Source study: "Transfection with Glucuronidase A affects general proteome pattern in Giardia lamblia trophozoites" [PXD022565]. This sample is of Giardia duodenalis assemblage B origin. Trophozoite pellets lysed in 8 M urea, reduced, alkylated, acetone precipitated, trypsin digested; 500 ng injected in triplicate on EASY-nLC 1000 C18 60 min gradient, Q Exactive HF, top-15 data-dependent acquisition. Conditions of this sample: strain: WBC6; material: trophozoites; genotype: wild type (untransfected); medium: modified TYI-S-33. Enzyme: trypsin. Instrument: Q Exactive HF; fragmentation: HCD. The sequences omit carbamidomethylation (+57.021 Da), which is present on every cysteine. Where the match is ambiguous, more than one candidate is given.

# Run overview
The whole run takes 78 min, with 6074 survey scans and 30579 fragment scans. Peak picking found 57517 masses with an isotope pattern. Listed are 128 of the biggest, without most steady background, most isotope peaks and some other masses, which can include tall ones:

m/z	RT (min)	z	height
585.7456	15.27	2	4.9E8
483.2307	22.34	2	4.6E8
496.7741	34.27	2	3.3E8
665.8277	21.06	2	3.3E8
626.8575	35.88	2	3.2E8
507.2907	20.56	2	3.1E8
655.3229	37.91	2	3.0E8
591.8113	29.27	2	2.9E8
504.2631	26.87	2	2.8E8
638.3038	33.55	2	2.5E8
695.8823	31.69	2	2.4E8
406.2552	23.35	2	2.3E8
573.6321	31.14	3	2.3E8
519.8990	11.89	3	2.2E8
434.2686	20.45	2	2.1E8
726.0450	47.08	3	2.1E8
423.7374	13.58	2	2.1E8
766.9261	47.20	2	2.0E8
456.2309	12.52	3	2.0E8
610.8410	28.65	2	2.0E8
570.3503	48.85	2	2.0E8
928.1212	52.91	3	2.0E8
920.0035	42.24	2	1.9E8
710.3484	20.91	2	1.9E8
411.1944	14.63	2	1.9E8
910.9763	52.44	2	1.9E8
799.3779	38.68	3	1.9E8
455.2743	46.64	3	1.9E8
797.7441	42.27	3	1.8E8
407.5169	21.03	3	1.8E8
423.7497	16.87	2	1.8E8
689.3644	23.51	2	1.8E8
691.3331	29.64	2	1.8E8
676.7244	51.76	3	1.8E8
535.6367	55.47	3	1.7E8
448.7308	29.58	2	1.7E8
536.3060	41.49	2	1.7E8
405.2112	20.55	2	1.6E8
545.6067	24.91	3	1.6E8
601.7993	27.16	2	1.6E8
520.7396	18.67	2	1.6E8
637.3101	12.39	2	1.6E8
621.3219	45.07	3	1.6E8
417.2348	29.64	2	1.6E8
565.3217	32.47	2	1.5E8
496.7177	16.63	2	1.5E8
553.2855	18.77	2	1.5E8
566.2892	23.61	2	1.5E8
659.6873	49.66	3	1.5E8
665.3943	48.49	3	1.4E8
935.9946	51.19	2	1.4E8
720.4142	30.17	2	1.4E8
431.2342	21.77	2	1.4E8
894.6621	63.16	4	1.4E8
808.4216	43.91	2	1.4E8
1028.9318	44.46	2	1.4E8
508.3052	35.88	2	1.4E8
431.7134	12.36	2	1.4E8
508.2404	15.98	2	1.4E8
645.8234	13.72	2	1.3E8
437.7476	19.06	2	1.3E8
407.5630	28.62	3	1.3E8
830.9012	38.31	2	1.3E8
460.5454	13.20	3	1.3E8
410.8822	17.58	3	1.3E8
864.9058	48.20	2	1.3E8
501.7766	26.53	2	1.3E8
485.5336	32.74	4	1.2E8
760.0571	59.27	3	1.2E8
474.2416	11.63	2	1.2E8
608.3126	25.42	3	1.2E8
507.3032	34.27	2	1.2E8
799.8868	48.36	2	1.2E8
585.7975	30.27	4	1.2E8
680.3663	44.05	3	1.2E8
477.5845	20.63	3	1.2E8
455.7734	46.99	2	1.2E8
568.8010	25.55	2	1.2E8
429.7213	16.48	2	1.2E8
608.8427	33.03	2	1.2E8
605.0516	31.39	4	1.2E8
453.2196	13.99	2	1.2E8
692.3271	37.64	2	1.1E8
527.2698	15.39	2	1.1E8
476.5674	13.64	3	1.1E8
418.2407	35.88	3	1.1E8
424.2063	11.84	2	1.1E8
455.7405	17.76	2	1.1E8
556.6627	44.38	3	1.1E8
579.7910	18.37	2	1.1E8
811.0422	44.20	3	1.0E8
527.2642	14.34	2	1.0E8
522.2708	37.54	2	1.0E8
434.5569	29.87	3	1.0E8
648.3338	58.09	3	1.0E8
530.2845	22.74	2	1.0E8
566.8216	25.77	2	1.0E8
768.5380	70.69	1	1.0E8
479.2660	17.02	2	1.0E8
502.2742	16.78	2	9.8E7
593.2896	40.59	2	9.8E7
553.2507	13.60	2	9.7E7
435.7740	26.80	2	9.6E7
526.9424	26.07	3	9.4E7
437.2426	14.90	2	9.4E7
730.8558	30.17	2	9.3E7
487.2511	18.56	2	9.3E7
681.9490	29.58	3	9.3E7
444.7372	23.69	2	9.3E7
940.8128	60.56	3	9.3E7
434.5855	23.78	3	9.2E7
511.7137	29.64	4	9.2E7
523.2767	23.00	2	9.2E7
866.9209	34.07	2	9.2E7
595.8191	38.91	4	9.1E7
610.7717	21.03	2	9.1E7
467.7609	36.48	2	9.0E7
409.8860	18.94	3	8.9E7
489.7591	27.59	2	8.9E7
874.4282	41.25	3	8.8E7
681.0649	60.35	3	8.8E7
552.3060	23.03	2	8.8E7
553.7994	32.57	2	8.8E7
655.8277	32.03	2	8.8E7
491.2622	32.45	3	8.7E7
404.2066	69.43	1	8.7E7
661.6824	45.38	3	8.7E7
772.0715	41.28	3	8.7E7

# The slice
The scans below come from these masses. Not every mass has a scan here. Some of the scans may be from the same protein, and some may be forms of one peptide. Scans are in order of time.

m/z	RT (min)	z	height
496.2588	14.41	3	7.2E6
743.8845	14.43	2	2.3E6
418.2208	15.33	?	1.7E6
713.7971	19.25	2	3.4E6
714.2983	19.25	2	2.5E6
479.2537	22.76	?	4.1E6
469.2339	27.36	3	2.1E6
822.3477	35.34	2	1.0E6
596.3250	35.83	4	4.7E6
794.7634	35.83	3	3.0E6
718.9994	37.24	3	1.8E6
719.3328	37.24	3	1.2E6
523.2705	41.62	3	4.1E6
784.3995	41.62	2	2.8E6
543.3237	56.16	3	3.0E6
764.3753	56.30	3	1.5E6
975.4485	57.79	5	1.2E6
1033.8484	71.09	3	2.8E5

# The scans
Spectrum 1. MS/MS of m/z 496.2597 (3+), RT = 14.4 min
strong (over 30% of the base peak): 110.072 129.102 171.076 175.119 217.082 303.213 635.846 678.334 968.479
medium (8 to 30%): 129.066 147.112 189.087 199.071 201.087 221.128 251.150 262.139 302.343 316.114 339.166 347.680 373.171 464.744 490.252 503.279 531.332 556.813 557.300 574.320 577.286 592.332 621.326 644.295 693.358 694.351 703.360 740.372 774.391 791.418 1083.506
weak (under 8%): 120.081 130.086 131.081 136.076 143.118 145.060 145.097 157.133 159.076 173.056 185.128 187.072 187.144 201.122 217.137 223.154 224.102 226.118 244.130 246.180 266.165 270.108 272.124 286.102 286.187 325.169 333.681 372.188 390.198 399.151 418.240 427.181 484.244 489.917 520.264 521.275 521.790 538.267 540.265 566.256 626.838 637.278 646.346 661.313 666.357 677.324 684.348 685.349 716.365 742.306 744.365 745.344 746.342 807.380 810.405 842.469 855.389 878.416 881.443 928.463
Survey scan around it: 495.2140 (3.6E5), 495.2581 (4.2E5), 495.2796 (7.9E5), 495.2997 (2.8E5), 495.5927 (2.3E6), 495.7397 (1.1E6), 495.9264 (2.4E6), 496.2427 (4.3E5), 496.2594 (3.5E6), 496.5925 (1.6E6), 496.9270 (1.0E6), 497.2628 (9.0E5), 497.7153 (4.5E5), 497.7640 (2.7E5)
Rank 1: TDSANRPVDIDKR [confident]
Interpreted peaks:
175.12 → y1
303.21 → y2
418.24 → y3
531.33 → y4
266.17 → y4 2+
646.35 → y5
842.47 → y7
556.81 → y9 2+
592.33 → y10 2+
635.85 → y11 2+
693.36 → y12 2+
217.08 → b2
286.19 → y2-NH3
626.84 → y11-H2O 2+
684.35 → y12-H2O 2+
199.07 → b2-H2O
286.10 → b3-H2O
189.09 → a2
490.25 → prec-H2O 3+
540.27 → internal PVDID
Likely also present: KDAELHITGGCKR, charge 3, m/z 495.59; its peaks: b2 244.13, y4 520.26, y5 577.29, y6 678.33, b6 694.35, y7 791.42

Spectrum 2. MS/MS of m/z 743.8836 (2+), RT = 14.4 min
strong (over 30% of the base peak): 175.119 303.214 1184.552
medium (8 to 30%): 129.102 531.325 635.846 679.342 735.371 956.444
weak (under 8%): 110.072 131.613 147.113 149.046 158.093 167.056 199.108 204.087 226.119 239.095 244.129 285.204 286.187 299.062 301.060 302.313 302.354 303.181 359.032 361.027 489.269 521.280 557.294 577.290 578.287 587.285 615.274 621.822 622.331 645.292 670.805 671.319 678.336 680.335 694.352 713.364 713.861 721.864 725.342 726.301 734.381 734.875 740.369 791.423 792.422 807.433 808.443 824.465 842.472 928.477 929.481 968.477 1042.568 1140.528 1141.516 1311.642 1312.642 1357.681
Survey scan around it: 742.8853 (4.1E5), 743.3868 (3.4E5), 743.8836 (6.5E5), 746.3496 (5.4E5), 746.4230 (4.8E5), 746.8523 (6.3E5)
The same neutral mass as scan 1, in a different charge state and at about the same time. Shared peaks include scan 1's y1, y2, y4, y7 and y11 2+.
Rank 1: TDSANRPVDIDKR [probable]
Interpreted peaks:
175.12 → y1
303.21 → y2
531.33 → y4
842.47 → y7
635.85 → y11 2+
645.29 → b6
956.44 → b9
1184.55 → b11
1312.64 → b12
158.09 → y1-NH3
285.20 → y2-H2O
286.19 → y2-NH3
824.47 → y7-H2O
734.88 → prec-H2O 2+
735.37 → prec-NH3 2+
Likely also present: KDAELHITGGCKR, charge 2, m/z 742.89; its peaks: b2 244.13, b5 557.29, y5 577.29, y6 678.34, b6 694.35, y7 791.42, b7 807.43, y8 928.48

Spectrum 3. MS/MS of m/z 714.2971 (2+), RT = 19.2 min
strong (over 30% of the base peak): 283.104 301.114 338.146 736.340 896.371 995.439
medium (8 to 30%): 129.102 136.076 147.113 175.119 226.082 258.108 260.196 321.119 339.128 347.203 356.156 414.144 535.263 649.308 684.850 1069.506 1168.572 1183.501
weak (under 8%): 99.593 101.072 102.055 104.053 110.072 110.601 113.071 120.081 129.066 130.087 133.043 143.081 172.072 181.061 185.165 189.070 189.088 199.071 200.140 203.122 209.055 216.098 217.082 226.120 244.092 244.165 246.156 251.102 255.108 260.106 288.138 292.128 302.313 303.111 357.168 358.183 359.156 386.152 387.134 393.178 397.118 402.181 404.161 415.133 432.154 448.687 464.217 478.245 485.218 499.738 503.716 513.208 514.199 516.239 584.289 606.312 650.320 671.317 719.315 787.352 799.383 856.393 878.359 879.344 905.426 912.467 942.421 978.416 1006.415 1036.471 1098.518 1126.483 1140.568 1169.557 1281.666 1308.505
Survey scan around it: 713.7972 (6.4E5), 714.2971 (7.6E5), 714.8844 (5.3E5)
Rank 1: ENGMVCSNGMTAR with an M+1 precursor [confident]
Interpreted peaks:
175.12 → y1
246.16 → y2
347.20 → y3
478.25 → y4
535.26 → y5
649.31 → y6
736.34 → y7
896.37 → y8
448.69 → y8 2+
995.44 → y9
1126.48 → y10
1183.50 → y11
244.09 → b2
301.11 → b3
432.15 → b4
719.32 → y7-NH3
878.36 → y8-H2O
879.34 → y8-NH3
978.42 → y9-NH3
226.08 → b2-H2O
283.10 → b3-H2O
414.14 → b4-H2O
513.21 → b5-H2O
514.20 → b5-NH3
102.06 → a1
216.10 → a2
404.16 → a4
172.07 → internal NG
189.07 → internal GM
260.11 → internal VC
288.14 → internal GMV
303.11 → internal NGM
402.18 → internal NGMV
104.05 → imm(M)
133.04 → imm(C(cam))

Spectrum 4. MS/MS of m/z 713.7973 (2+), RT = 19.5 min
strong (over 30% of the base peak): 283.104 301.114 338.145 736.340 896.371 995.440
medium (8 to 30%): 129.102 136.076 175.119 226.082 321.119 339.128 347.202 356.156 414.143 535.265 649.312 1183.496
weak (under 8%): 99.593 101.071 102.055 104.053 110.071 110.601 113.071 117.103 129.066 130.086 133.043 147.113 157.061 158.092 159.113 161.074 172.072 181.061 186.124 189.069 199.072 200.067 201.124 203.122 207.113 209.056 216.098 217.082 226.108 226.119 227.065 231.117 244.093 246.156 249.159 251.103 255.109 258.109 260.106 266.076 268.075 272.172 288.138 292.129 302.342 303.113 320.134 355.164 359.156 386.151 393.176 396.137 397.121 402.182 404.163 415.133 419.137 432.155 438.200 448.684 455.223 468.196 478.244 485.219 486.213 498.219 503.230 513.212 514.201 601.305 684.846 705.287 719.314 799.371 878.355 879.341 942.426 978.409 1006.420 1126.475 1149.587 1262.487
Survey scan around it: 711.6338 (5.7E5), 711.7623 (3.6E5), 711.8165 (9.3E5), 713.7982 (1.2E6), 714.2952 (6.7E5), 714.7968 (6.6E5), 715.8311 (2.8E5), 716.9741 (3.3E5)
Rank 1: ENGMVCSNGMTAR [confident]
Interpreted peaks:
175.12 → y1
246.16 → y2
347.20 → y3
478.24 → y4
535.27 → y5
649.31 → y6
736.34 → y7
896.37 → y8
448.68 → y8 2+
995.44 → y9
498.22 → y9 2+
1126.48 → y10
1183.50 → y11
244.09 → b2
301.11 → b3
432.16 → b4
158.09 → y1-NH3
719.31 → y7-NH3
878.36 → y8-H2O
879.34 → y8-NH3
978.41 → y9-NH3
226.08 → b2-H2O
227.07 → b2-NH3
283.10 → b3-H2O
414.14 → b4-H2O
415.13 → b4-NH3
513.21 → b5-H2O
514.20 → b5-NH3
102.06 → a1
216.10 → a2
705.29 → prec-NH3 2+
161.07 → internal GM-CO
172.07 → internal NG
189.07 → internal GM
203.12 → internal MV-CO
231.12 → internal MV
260.11 → internal VC
288.14 → internal GMV
303.11 → internal NGM
402.18 → internal NGMV
419.14 → internal CSNG
104.05 → imm(M)
133.04 → imm(C(cam))

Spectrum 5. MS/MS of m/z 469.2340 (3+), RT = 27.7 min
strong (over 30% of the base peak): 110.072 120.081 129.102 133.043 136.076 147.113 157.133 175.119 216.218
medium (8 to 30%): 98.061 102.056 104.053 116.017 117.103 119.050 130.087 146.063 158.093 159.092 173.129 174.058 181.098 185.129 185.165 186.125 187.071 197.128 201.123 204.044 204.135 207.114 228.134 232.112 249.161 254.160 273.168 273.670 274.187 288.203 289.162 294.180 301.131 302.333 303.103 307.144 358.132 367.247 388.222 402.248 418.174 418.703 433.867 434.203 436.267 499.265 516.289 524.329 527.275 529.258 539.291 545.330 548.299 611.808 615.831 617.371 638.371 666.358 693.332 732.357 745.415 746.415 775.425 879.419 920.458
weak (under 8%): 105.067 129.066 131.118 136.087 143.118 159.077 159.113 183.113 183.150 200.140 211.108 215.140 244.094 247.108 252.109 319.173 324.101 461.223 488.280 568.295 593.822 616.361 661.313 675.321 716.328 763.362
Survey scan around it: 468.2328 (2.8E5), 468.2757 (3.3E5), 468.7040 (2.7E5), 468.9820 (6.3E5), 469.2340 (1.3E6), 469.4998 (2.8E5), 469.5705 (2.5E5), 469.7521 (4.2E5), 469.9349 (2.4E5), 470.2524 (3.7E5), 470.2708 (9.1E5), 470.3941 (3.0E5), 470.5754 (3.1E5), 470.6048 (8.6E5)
Rank 1: RPLCFGEDNLGK [confident]
Interpreted peaks:
147.11 → y1
204.14 → y2
159.11 → y3 2+
675.32 → y6
732.36 → y7
879.42 → y8
254.16 → b2
367.25 → b3
527.28 → b4
129.10 → y1-H2O
130.09 → y1-NH3
186.13 → y2-H2O
529.26 → y5-NH3
175.12 → b3-H2O 2+
102.06 → imm(E)
120.08 → imm(F)
133.04 → imm(C(cam))

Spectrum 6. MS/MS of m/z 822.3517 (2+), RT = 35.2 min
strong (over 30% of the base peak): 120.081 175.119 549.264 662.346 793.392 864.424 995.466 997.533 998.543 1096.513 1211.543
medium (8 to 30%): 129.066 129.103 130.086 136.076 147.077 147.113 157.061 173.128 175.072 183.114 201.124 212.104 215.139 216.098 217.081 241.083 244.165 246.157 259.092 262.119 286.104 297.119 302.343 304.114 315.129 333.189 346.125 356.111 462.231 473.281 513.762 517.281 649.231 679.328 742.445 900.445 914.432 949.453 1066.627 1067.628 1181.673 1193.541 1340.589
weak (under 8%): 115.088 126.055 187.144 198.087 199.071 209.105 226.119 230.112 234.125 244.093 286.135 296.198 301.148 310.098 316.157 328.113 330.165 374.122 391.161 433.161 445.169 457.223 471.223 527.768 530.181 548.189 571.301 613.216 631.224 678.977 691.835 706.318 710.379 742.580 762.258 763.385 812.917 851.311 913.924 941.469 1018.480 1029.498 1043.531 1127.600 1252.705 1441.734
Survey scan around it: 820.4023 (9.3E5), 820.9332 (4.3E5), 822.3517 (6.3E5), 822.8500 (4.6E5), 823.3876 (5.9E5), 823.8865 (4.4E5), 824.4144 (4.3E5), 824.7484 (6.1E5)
Rank 1: SSEEDTMAMLSESAR [confident]
Interpreted peaks:
175.12 → y1
246.16 → y2
333.19 → y3
462.23 → y4
549.26 → y5
662.35 → y6
793.39 → y7
864.42 → y8
995.47 → y9
1096.51 → y10
1211.54 → y11
1340.59 → y12
175.07 → b2
304.11 → b3
433.16 → b4
548.19 → b5
649.23 → b6
851.31 → b8
1193.54 → y11-H2O
157.06 → b2-H2O
286.10 → b3-H2O
631.22 → b6-H2O
762.26 → b7-H2O
147.08 → a2
173.13 → internal LS-CO
183.11 → internal LS-H2O
199.07 → internal SE-H2O
201.12 → internal LS
217.08 → internal SE
241.08 → internal EE-H2O
259.09 → internal EE
328.11 → internal SEE-H2O
330.17 → internal LSE
346.13 → internal SEE
356.11 → internal EED-H2O
374.12 → internal EED

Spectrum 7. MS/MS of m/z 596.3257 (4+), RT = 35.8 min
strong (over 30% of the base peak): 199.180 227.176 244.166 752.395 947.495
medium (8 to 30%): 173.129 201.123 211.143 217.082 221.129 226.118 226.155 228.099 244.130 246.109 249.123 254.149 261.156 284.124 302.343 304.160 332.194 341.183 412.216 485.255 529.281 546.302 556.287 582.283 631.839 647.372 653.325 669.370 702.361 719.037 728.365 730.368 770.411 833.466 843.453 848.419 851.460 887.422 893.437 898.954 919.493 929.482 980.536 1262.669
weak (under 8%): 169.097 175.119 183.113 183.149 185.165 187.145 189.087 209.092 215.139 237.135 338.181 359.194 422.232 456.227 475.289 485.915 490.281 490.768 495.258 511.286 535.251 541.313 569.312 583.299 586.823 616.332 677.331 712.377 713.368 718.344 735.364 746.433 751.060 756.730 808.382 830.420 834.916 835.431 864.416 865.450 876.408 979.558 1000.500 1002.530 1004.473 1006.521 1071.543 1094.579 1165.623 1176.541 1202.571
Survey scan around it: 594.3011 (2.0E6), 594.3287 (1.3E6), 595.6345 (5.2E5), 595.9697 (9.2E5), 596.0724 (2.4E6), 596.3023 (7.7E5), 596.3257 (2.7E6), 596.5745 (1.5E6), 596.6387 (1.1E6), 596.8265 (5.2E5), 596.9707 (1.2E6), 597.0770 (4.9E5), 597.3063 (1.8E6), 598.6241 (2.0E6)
Rank 1: LLSASLKENYPADKVVASYANK with an M+1 precursor [confident]
Interpreted peaks:
261.16 → y2
332.19 → y3
495.26 → y4
582.28 → y5
653.33 → y6
752.40 → y7
851.46 → y8
979.56 → y9
490.28 → y9 2+
1094.58 → y10
1165.62 → y11
1262.67 → y12
631.84 → y12 2+
713.37 → y13 2+
834.92 → y15 2+
898.95 → y16 2+
719.04 → y20 3+
756.73 → y21 3+
227.18 → b2
244.13 → y2-NH3
735.36 → y7-NH3
833.47 → y8-H2O
199.18 → a2
228.10 → internal SAS-H2O
246.11 → internal SAS
284.12 → internal PAD
359.19 → internal LSAS
412.22 → internal PADK
511.29 → internal PADKV
535.25 → internal KENY

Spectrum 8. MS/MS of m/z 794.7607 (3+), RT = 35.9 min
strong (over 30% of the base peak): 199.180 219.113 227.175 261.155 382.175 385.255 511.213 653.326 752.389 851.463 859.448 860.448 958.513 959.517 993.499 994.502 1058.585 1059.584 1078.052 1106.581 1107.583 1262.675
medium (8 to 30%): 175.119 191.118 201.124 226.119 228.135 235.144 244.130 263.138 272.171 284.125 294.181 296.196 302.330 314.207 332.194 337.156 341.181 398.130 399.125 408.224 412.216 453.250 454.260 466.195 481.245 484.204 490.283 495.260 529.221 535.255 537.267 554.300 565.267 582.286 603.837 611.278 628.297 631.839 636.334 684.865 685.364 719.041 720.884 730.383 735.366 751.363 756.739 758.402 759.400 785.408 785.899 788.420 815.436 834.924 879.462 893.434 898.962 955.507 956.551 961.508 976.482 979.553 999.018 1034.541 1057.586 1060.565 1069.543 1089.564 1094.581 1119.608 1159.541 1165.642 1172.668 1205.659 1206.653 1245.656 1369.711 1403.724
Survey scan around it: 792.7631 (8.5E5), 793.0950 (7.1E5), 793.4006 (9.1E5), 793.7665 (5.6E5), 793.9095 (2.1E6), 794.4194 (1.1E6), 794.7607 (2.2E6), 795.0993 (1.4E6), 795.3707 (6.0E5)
Rank 1: LLSASLKENYPADKVVASYANK with an M+1 precursor [confident]
Interpreted peaks:
261.16 → y2
332.19 → y3
495.26 → y4
582.29 → y5
653.33 → y6
752.39 → y7
851.46 → y8
979.55 → y9
490.28 → y9 2+
1094.58 → y10
1165.64 → y11
1262.68 → y12
631.84 → y12 2+
834.92 → y15 2+
898.96 → y16 2+
955.51 → y17 2+
999.02 → y18 2+
1034.54 → y19 2+
1078.05 → y20 2+
719.04 → y20 3+
756.74 → y21 3+
227.18 → b2
314.21 → b3
956.55 → b9
1119.61 → b10
815.44 → b15 2+
244.13 → y2-NH3
565.27 → y5-NH3
735.37 → y7-NH3
1245.66 → y12-NH3
1069.54 → y20-NH3 2+
296.20 → b3-H2O
454.26 → b5-H2O
199.18 → a2
788.42 → prec-H2O 3+
284.13 → internal PAD
412.22 → internal PADK
535.26 → internal KENY

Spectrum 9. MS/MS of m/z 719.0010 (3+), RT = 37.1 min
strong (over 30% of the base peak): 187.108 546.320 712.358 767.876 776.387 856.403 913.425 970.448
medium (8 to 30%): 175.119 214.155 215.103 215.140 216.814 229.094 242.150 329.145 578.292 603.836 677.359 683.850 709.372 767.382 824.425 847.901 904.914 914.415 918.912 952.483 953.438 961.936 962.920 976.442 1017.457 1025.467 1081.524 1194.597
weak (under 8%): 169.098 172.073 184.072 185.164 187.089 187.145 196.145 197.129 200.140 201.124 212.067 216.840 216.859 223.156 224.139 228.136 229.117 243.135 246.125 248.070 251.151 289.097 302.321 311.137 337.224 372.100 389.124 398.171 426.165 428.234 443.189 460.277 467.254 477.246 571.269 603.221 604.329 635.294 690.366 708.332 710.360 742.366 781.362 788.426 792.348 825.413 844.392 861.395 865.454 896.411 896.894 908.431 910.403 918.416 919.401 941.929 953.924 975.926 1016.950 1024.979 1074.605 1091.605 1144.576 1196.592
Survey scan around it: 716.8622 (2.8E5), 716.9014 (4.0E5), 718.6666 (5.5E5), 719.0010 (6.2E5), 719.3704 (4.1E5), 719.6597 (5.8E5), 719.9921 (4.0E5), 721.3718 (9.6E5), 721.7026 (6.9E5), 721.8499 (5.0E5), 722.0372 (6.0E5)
Rank 1: DVNNCQGCDTAFTLLNRR with an M+1 precursor [confident]
Interpreted peaks:
175.12 → y1
460.28 → y7 2+
546.32 → y9 2+
603.84 → y10 2+
683.85 → y11 2+
712.36 → y12 2+
776.39 → y13 2+
856.40 → y14 2+
913.43 → y15 2+
970.45 → y16 2+
215.10 → b2
329.15 → b3
443.19 → b4
603.22 → b5
428.23 → y3-NH3
1074.61 → y9-NH3
767.38 → y13-H2O 2+
767.88 → y13-NH3 2+
904.91 → y15-NH3 2+
961.94 → y16-NH3 2+
311.14 → b3-H2O
426.17 → b4-NH3
187.11 → a2
187.15 → internal TL-CO
197.13 → internal TL-H2O
200.14 → internal LN-CO
215.14 → internal TL
228.14 → internal LN
229.09 → internal NN
289.10 → internal CQ
389.12 → internal NNC

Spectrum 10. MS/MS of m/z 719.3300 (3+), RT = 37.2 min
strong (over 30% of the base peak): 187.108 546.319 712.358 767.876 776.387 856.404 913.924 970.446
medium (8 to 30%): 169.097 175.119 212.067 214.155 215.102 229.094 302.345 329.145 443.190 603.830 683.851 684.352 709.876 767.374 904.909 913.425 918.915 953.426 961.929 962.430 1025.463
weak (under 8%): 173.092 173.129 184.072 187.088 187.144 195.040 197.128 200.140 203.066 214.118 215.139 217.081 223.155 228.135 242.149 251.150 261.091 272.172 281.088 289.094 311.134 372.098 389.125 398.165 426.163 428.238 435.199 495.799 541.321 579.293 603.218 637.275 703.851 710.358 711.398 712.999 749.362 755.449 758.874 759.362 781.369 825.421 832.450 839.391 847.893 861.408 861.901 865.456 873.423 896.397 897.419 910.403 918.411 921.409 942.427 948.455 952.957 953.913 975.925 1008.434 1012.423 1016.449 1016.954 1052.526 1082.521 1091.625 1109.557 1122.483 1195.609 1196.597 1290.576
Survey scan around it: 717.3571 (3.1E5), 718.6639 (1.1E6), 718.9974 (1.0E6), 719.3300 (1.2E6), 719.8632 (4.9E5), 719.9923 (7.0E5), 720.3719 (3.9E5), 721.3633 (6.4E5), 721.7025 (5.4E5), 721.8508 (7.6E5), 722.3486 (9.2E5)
Rank 1: DVNNCQGCDTAFTLLNRR with an M+2 precursor [confident]
Interpreted peaks:
175.12 → y1
495.80 → y8 2+
1091.63 → y9
546.32 → y9 2+
603.83 → y10 2+
683.85 → y11 2+
712.36 → y12 2+
776.39 → y13 2+
856.40 → y14 2+
913.43 → y15 2+
970.45 → y16 2+
215.10 → b2
329.15 → b3
443.19 → b4
603.22 → b5
428.24 → y3-NH3
541.32 → y4-NH3
755.45 → y6-NH3
703.85 → y12-NH3 2+
767.88 → y13-NH3 2+
847.89 → y14-NH3 2+
904.91 → y15-NH3 2+
961.93 → y16-NH3 2+
311.13 → b3-H2O
426.16 → b4-NH3
187.11 → a2
173.09 → internal TA
187.14 → internal TL-CO
197.13 → internal TL-H2O
200.14 → internal LN-CO
214.12 → internal VN
215.14 → internal TL
217.08 → internal DT
228.14 → internal LN
229.09 → internal NN
289.09 → internal CQ
389.13 → internal NNC
684.35 → y11 2+ M+1
913.92 → y15 2+ M+1
962.43 → y16-NH3 2+ M+1

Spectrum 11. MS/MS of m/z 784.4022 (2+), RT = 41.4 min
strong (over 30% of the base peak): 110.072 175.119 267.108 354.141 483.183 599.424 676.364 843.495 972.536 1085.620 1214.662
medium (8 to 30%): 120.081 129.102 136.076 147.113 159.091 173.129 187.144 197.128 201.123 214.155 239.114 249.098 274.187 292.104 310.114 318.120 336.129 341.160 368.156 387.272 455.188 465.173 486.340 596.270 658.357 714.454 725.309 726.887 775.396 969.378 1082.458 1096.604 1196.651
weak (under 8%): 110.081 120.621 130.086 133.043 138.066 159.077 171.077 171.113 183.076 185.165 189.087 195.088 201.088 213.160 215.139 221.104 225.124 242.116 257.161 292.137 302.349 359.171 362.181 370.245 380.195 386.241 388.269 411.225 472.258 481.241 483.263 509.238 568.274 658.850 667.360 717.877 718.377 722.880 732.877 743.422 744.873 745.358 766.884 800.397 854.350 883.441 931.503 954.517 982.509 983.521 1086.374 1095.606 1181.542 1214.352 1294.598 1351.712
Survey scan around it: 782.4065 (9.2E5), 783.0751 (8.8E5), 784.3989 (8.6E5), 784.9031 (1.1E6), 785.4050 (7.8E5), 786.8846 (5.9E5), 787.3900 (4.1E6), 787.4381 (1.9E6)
Rank 1: DTHELEEDLVLVR [confident]
Interpreted peaks:
175.12 → y1
274.19 → y2
387.27 → y3
486.34 → y4
599.42 → y5
714.45 → y6
843.50 → y7
972.54 → y8
1085.62 → y9
1214.66 → y10
1351.71 → y11
676.36 → y11 2+
726.89 → y12 2+
354.14 → b3
483.18 → b4
596.27 → b5
725.31 → b6
854.35 → b7
969.38 → b8
1082.46 → b9
1181.54 → b10
257.16 → y2-NH3
370.25 → y3-NH3
954.52 → y8-H2O
1196.65 → y10-H2O
667.36 → y11-H2O 2+
717.88 → y12-H2O 2+
718.38 → y12-NH3 2+
336.13 → b3-H2O
465.17 → b4-H2O
189.09 → a2
455.19 → a4
568.27 → a5
775.40 → prec-H2O 2+
185.17 → internal LV-CO
213.16 → internal LV
221.10 → internal TH-H2O
239.11 → internal TH
249.10 → internal HE-H2O
267.11 → internal HE
362.18 → internal HEL-H2O
368.16 → internal THE
380.20 → internal HEL
481.24 → internal THEL
509.24 → internal HELE
110.07 → imm(H)

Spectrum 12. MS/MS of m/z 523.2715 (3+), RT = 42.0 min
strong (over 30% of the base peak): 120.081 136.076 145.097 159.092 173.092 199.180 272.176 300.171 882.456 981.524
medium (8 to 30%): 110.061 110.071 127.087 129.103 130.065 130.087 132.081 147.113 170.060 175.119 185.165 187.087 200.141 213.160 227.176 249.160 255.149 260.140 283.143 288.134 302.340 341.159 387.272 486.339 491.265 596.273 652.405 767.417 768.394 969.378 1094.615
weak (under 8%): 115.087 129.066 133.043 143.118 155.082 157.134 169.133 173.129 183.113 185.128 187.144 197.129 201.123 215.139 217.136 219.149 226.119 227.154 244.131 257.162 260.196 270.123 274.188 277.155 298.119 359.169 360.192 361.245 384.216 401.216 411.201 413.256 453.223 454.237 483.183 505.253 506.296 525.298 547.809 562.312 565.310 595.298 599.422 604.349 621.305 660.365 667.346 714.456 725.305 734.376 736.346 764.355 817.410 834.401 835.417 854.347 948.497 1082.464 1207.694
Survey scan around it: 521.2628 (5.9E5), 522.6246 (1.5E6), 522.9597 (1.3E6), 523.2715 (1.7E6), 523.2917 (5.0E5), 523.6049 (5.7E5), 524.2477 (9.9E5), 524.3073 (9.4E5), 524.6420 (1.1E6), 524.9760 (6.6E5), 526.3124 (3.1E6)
Same neutral mass as scan 11, in a different charge state. Shared peaks include that scan's b8, b9, y1, y2, y3, y4, y5 and y6.
Rank 1: DTHELEEDLVLVR [probable]
Interpreted peaks:
175.12 → y1
274.19 → y2
387.27 → y3
486.34 → y4
599.42 → y5
714.46 → y6
483.18 → b4
596.27 → b5
725.31 → b6
854.35 → b7
969.38 → b8
1082.46 → b9
257.16 → y2-NH3
110.07 → imm(H)
Likely also present: ATWLIVDDKYTLK, charge 3, m/z 522.62; its peaks: y1 147.11, b2 173.09, y2 260.20, b3 359.17, y3 361.25, y5 652.41, y7 882.46, y8 981.52, y9 1094.62, y10 1207.69

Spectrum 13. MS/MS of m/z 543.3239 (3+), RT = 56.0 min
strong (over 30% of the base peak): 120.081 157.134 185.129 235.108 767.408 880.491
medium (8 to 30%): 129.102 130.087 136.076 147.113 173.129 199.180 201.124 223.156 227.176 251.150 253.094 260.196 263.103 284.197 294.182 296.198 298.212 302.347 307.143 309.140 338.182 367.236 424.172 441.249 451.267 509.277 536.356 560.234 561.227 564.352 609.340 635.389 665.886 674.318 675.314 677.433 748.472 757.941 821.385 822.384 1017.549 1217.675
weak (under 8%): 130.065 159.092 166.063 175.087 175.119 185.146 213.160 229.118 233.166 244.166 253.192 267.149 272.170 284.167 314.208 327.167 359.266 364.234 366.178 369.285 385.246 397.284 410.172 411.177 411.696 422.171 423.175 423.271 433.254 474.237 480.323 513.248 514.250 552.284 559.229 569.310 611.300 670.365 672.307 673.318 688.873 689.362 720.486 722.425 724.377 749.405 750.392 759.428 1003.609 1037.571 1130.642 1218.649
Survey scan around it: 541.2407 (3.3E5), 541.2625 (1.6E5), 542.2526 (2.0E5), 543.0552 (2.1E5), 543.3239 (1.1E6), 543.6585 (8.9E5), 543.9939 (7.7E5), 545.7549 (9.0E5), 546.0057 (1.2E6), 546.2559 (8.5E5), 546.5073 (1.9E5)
Rank 1: IALISLHLPTQFFK [confident]
Interpreted peaks:
147.11 → y1
294.18 → y2
441.25 → y3
569.31 → y4
670.37 → y5
767.41 → y6
880.49 → y7
1017.55 → y8
509.28 → y8 2+
1130.64 → y9
1217.68 → y10
609.34 → y10 2+
665.89 → y11 2+
722.43 → y12 2+
757.94 → y13 2+
185.13 → b2
298.21 → b3
748.47 → b7
129.10 → y1-H2O
130.09 → y1-NH3
552.28 → y4-NH3
327.17 → y5-NH3 2+
749.41 → y6-H2O
750.39 → y6-NH3
480.32 → b5-H2O
157.13 → a2
173.13 → internal IS-CO
199.18 → internal LI-CO
201.12 → internal IS
223.16 → internal LH-CO
227.18 → internal LI
251.15 → internal LH
296.20 → internal LIS-H2O
314.21 → internal LIS
338.18 → internal SLH
364.23 → internal LHL
385.25 → internal ALIS
451.27 → internal ISLH
474.24 → internal PTQF
120.08 → imm(F)

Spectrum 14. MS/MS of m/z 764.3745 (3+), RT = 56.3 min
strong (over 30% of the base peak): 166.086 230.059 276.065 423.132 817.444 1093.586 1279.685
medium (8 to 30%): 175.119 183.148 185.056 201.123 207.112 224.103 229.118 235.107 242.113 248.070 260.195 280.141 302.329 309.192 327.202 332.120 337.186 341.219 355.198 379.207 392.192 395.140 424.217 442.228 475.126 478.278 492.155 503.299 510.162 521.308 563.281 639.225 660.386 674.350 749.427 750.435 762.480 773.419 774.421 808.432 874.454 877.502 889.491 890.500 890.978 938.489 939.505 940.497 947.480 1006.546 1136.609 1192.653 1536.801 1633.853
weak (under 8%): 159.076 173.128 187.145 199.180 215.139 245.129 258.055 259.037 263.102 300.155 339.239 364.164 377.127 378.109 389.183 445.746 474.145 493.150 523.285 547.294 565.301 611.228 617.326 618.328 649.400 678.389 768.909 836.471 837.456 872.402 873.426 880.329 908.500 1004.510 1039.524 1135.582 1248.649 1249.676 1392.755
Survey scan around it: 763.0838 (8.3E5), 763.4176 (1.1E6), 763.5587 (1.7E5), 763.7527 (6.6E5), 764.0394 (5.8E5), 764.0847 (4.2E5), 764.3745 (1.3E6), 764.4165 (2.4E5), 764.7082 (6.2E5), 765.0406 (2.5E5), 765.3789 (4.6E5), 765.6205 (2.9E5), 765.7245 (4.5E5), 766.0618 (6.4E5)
Rank 1: CDFSFPGSISVSEDLKNFIK with an M+1 precursor [confident]
Interpreted peaks:
260.20 → y2
521.31 → y4
649.40 → y5
762.48 → y6
877.50 → y7
1006.55 → y8
1093.59 → y9
547.29 → y9 2+
1192.65 → y10
1279.69 → y11
1392.76 → y12
1536.80 → y14
768.91 → y14 2+
1633.85 → y15
817.44 → y15 2+
890.98 → y16 2+
276.07 → b2
423.13 → b3
510.16 → b4
808.43 → y15-H2O 2+
258.06 → b2-H2O
492.16 → b4-H2O
639.23 → b5-H2O
880.33 → b8-H2O
248.07 → a2
395.14 → a3
224.10 → internal PGS-H2O
242.11 → internal PGS
355.20 → internal PGSI
389.18 → internal SFPG
442.23 → internal PGSIS

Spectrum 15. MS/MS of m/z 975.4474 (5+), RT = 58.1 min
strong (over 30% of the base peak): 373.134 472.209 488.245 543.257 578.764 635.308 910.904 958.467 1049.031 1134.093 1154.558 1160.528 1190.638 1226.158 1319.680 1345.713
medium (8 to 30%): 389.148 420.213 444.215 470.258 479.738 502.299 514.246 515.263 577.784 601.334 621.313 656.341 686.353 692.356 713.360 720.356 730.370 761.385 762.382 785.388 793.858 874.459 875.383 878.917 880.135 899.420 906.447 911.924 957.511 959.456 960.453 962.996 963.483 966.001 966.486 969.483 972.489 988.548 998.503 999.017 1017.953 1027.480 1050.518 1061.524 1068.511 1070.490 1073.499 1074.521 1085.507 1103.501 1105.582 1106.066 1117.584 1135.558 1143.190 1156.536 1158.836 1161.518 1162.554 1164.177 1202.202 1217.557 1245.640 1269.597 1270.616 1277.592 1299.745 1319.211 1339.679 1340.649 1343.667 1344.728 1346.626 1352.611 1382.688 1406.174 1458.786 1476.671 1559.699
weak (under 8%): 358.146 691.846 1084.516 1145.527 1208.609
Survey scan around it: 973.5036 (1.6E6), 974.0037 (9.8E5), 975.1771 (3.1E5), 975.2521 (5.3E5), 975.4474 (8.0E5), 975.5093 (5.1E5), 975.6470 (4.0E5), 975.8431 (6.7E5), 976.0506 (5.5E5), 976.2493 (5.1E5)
Rank 1: none found

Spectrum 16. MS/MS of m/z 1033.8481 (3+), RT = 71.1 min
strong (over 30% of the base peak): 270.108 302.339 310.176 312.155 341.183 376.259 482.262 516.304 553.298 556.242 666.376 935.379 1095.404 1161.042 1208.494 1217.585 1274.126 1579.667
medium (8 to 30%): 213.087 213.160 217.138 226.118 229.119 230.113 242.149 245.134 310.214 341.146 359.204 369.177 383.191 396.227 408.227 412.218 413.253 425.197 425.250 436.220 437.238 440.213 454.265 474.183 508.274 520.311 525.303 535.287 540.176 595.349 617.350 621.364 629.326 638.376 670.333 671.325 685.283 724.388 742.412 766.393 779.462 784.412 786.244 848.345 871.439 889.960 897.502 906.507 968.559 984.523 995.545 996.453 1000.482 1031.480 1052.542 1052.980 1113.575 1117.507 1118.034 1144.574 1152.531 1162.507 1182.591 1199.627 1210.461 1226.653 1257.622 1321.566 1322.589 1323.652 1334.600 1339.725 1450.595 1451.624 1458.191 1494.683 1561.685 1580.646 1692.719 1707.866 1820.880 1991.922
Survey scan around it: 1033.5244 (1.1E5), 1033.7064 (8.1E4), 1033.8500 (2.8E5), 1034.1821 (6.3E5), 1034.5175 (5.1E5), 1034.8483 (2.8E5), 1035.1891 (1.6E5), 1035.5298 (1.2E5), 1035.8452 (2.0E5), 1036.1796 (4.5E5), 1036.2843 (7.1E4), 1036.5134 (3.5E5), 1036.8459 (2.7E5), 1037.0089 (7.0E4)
Rank 1: LAGPDVLISELGNKIEEIICSYEMDYK [confident]
Interpreted peaks:
310.18 → y2
425.20 → y3
556.24 → y4
685.28 → y5
848.35 → y6
935.38 → y7
1095.40 → y8
1208.49 → y9
1321.57 → y10
1450.60 → y11
1579.67 → y12
1692.72 → y13
1820.88 → y14
1991.92 → y16
996.45 → y16 2+
1052.98 → y17 2+
1117.51 → y18 2+
1161.04 → y19 2+
1217.59 → y20 2+
1274.13 → y21 2+
1323.65 → y22 2+
1458.19 → y25 2+
242.15 → b3
553.30 → b6
666.38 → b7
779.46 → b8
995.55 → b10
270.11 → y4-NH3 2+
1561.69 → y12-H2O
1152.53 → y19-NH3 2+
436.22 → b5-H2O
535.29 → b6-H2O
1199.63 → b22-NH3 2+
525.30 → a6
213.09 → internal PD
213.16 → internal VL
226.12 → internal AGP
312.16 → internal PDV
341.15 → internal AGPD
369.18 → internal GPDV
540.18 → internal CSYE

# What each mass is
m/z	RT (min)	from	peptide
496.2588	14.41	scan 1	TDSANRPVDIDKR
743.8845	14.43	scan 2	TDSANRPVDIDKR
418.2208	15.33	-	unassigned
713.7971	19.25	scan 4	ENGMVCSNGMTAR
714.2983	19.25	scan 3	ENGMVCSNGMTAR with an M+1 precursor
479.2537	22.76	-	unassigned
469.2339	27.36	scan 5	RPLCFGEDNLGK
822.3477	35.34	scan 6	SSEEDTMAMLSESAR
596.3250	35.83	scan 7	LLSASLKENYPADKVVASYANK with an M+1 precursor
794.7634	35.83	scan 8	LLSASLKENYPADKVVASYANK with an M+1 precursor
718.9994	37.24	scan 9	DVNNCQGCDTAFTLLNRR with an M+1 precursor
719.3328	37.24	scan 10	DVNNCQGCDTAFTLLNRR with an M+2 precursor
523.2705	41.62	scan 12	DTHELEEDLVLVR
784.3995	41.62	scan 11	DTHELEEDLVLVR
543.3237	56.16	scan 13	IALISLHLPTQFFK
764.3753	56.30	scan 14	CDFSFPGSISVSEDLKNFIK with an M+1 precursor
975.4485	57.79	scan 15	unassigned
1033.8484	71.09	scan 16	LAGPDVLISELGNKIEEIICSYEMDYK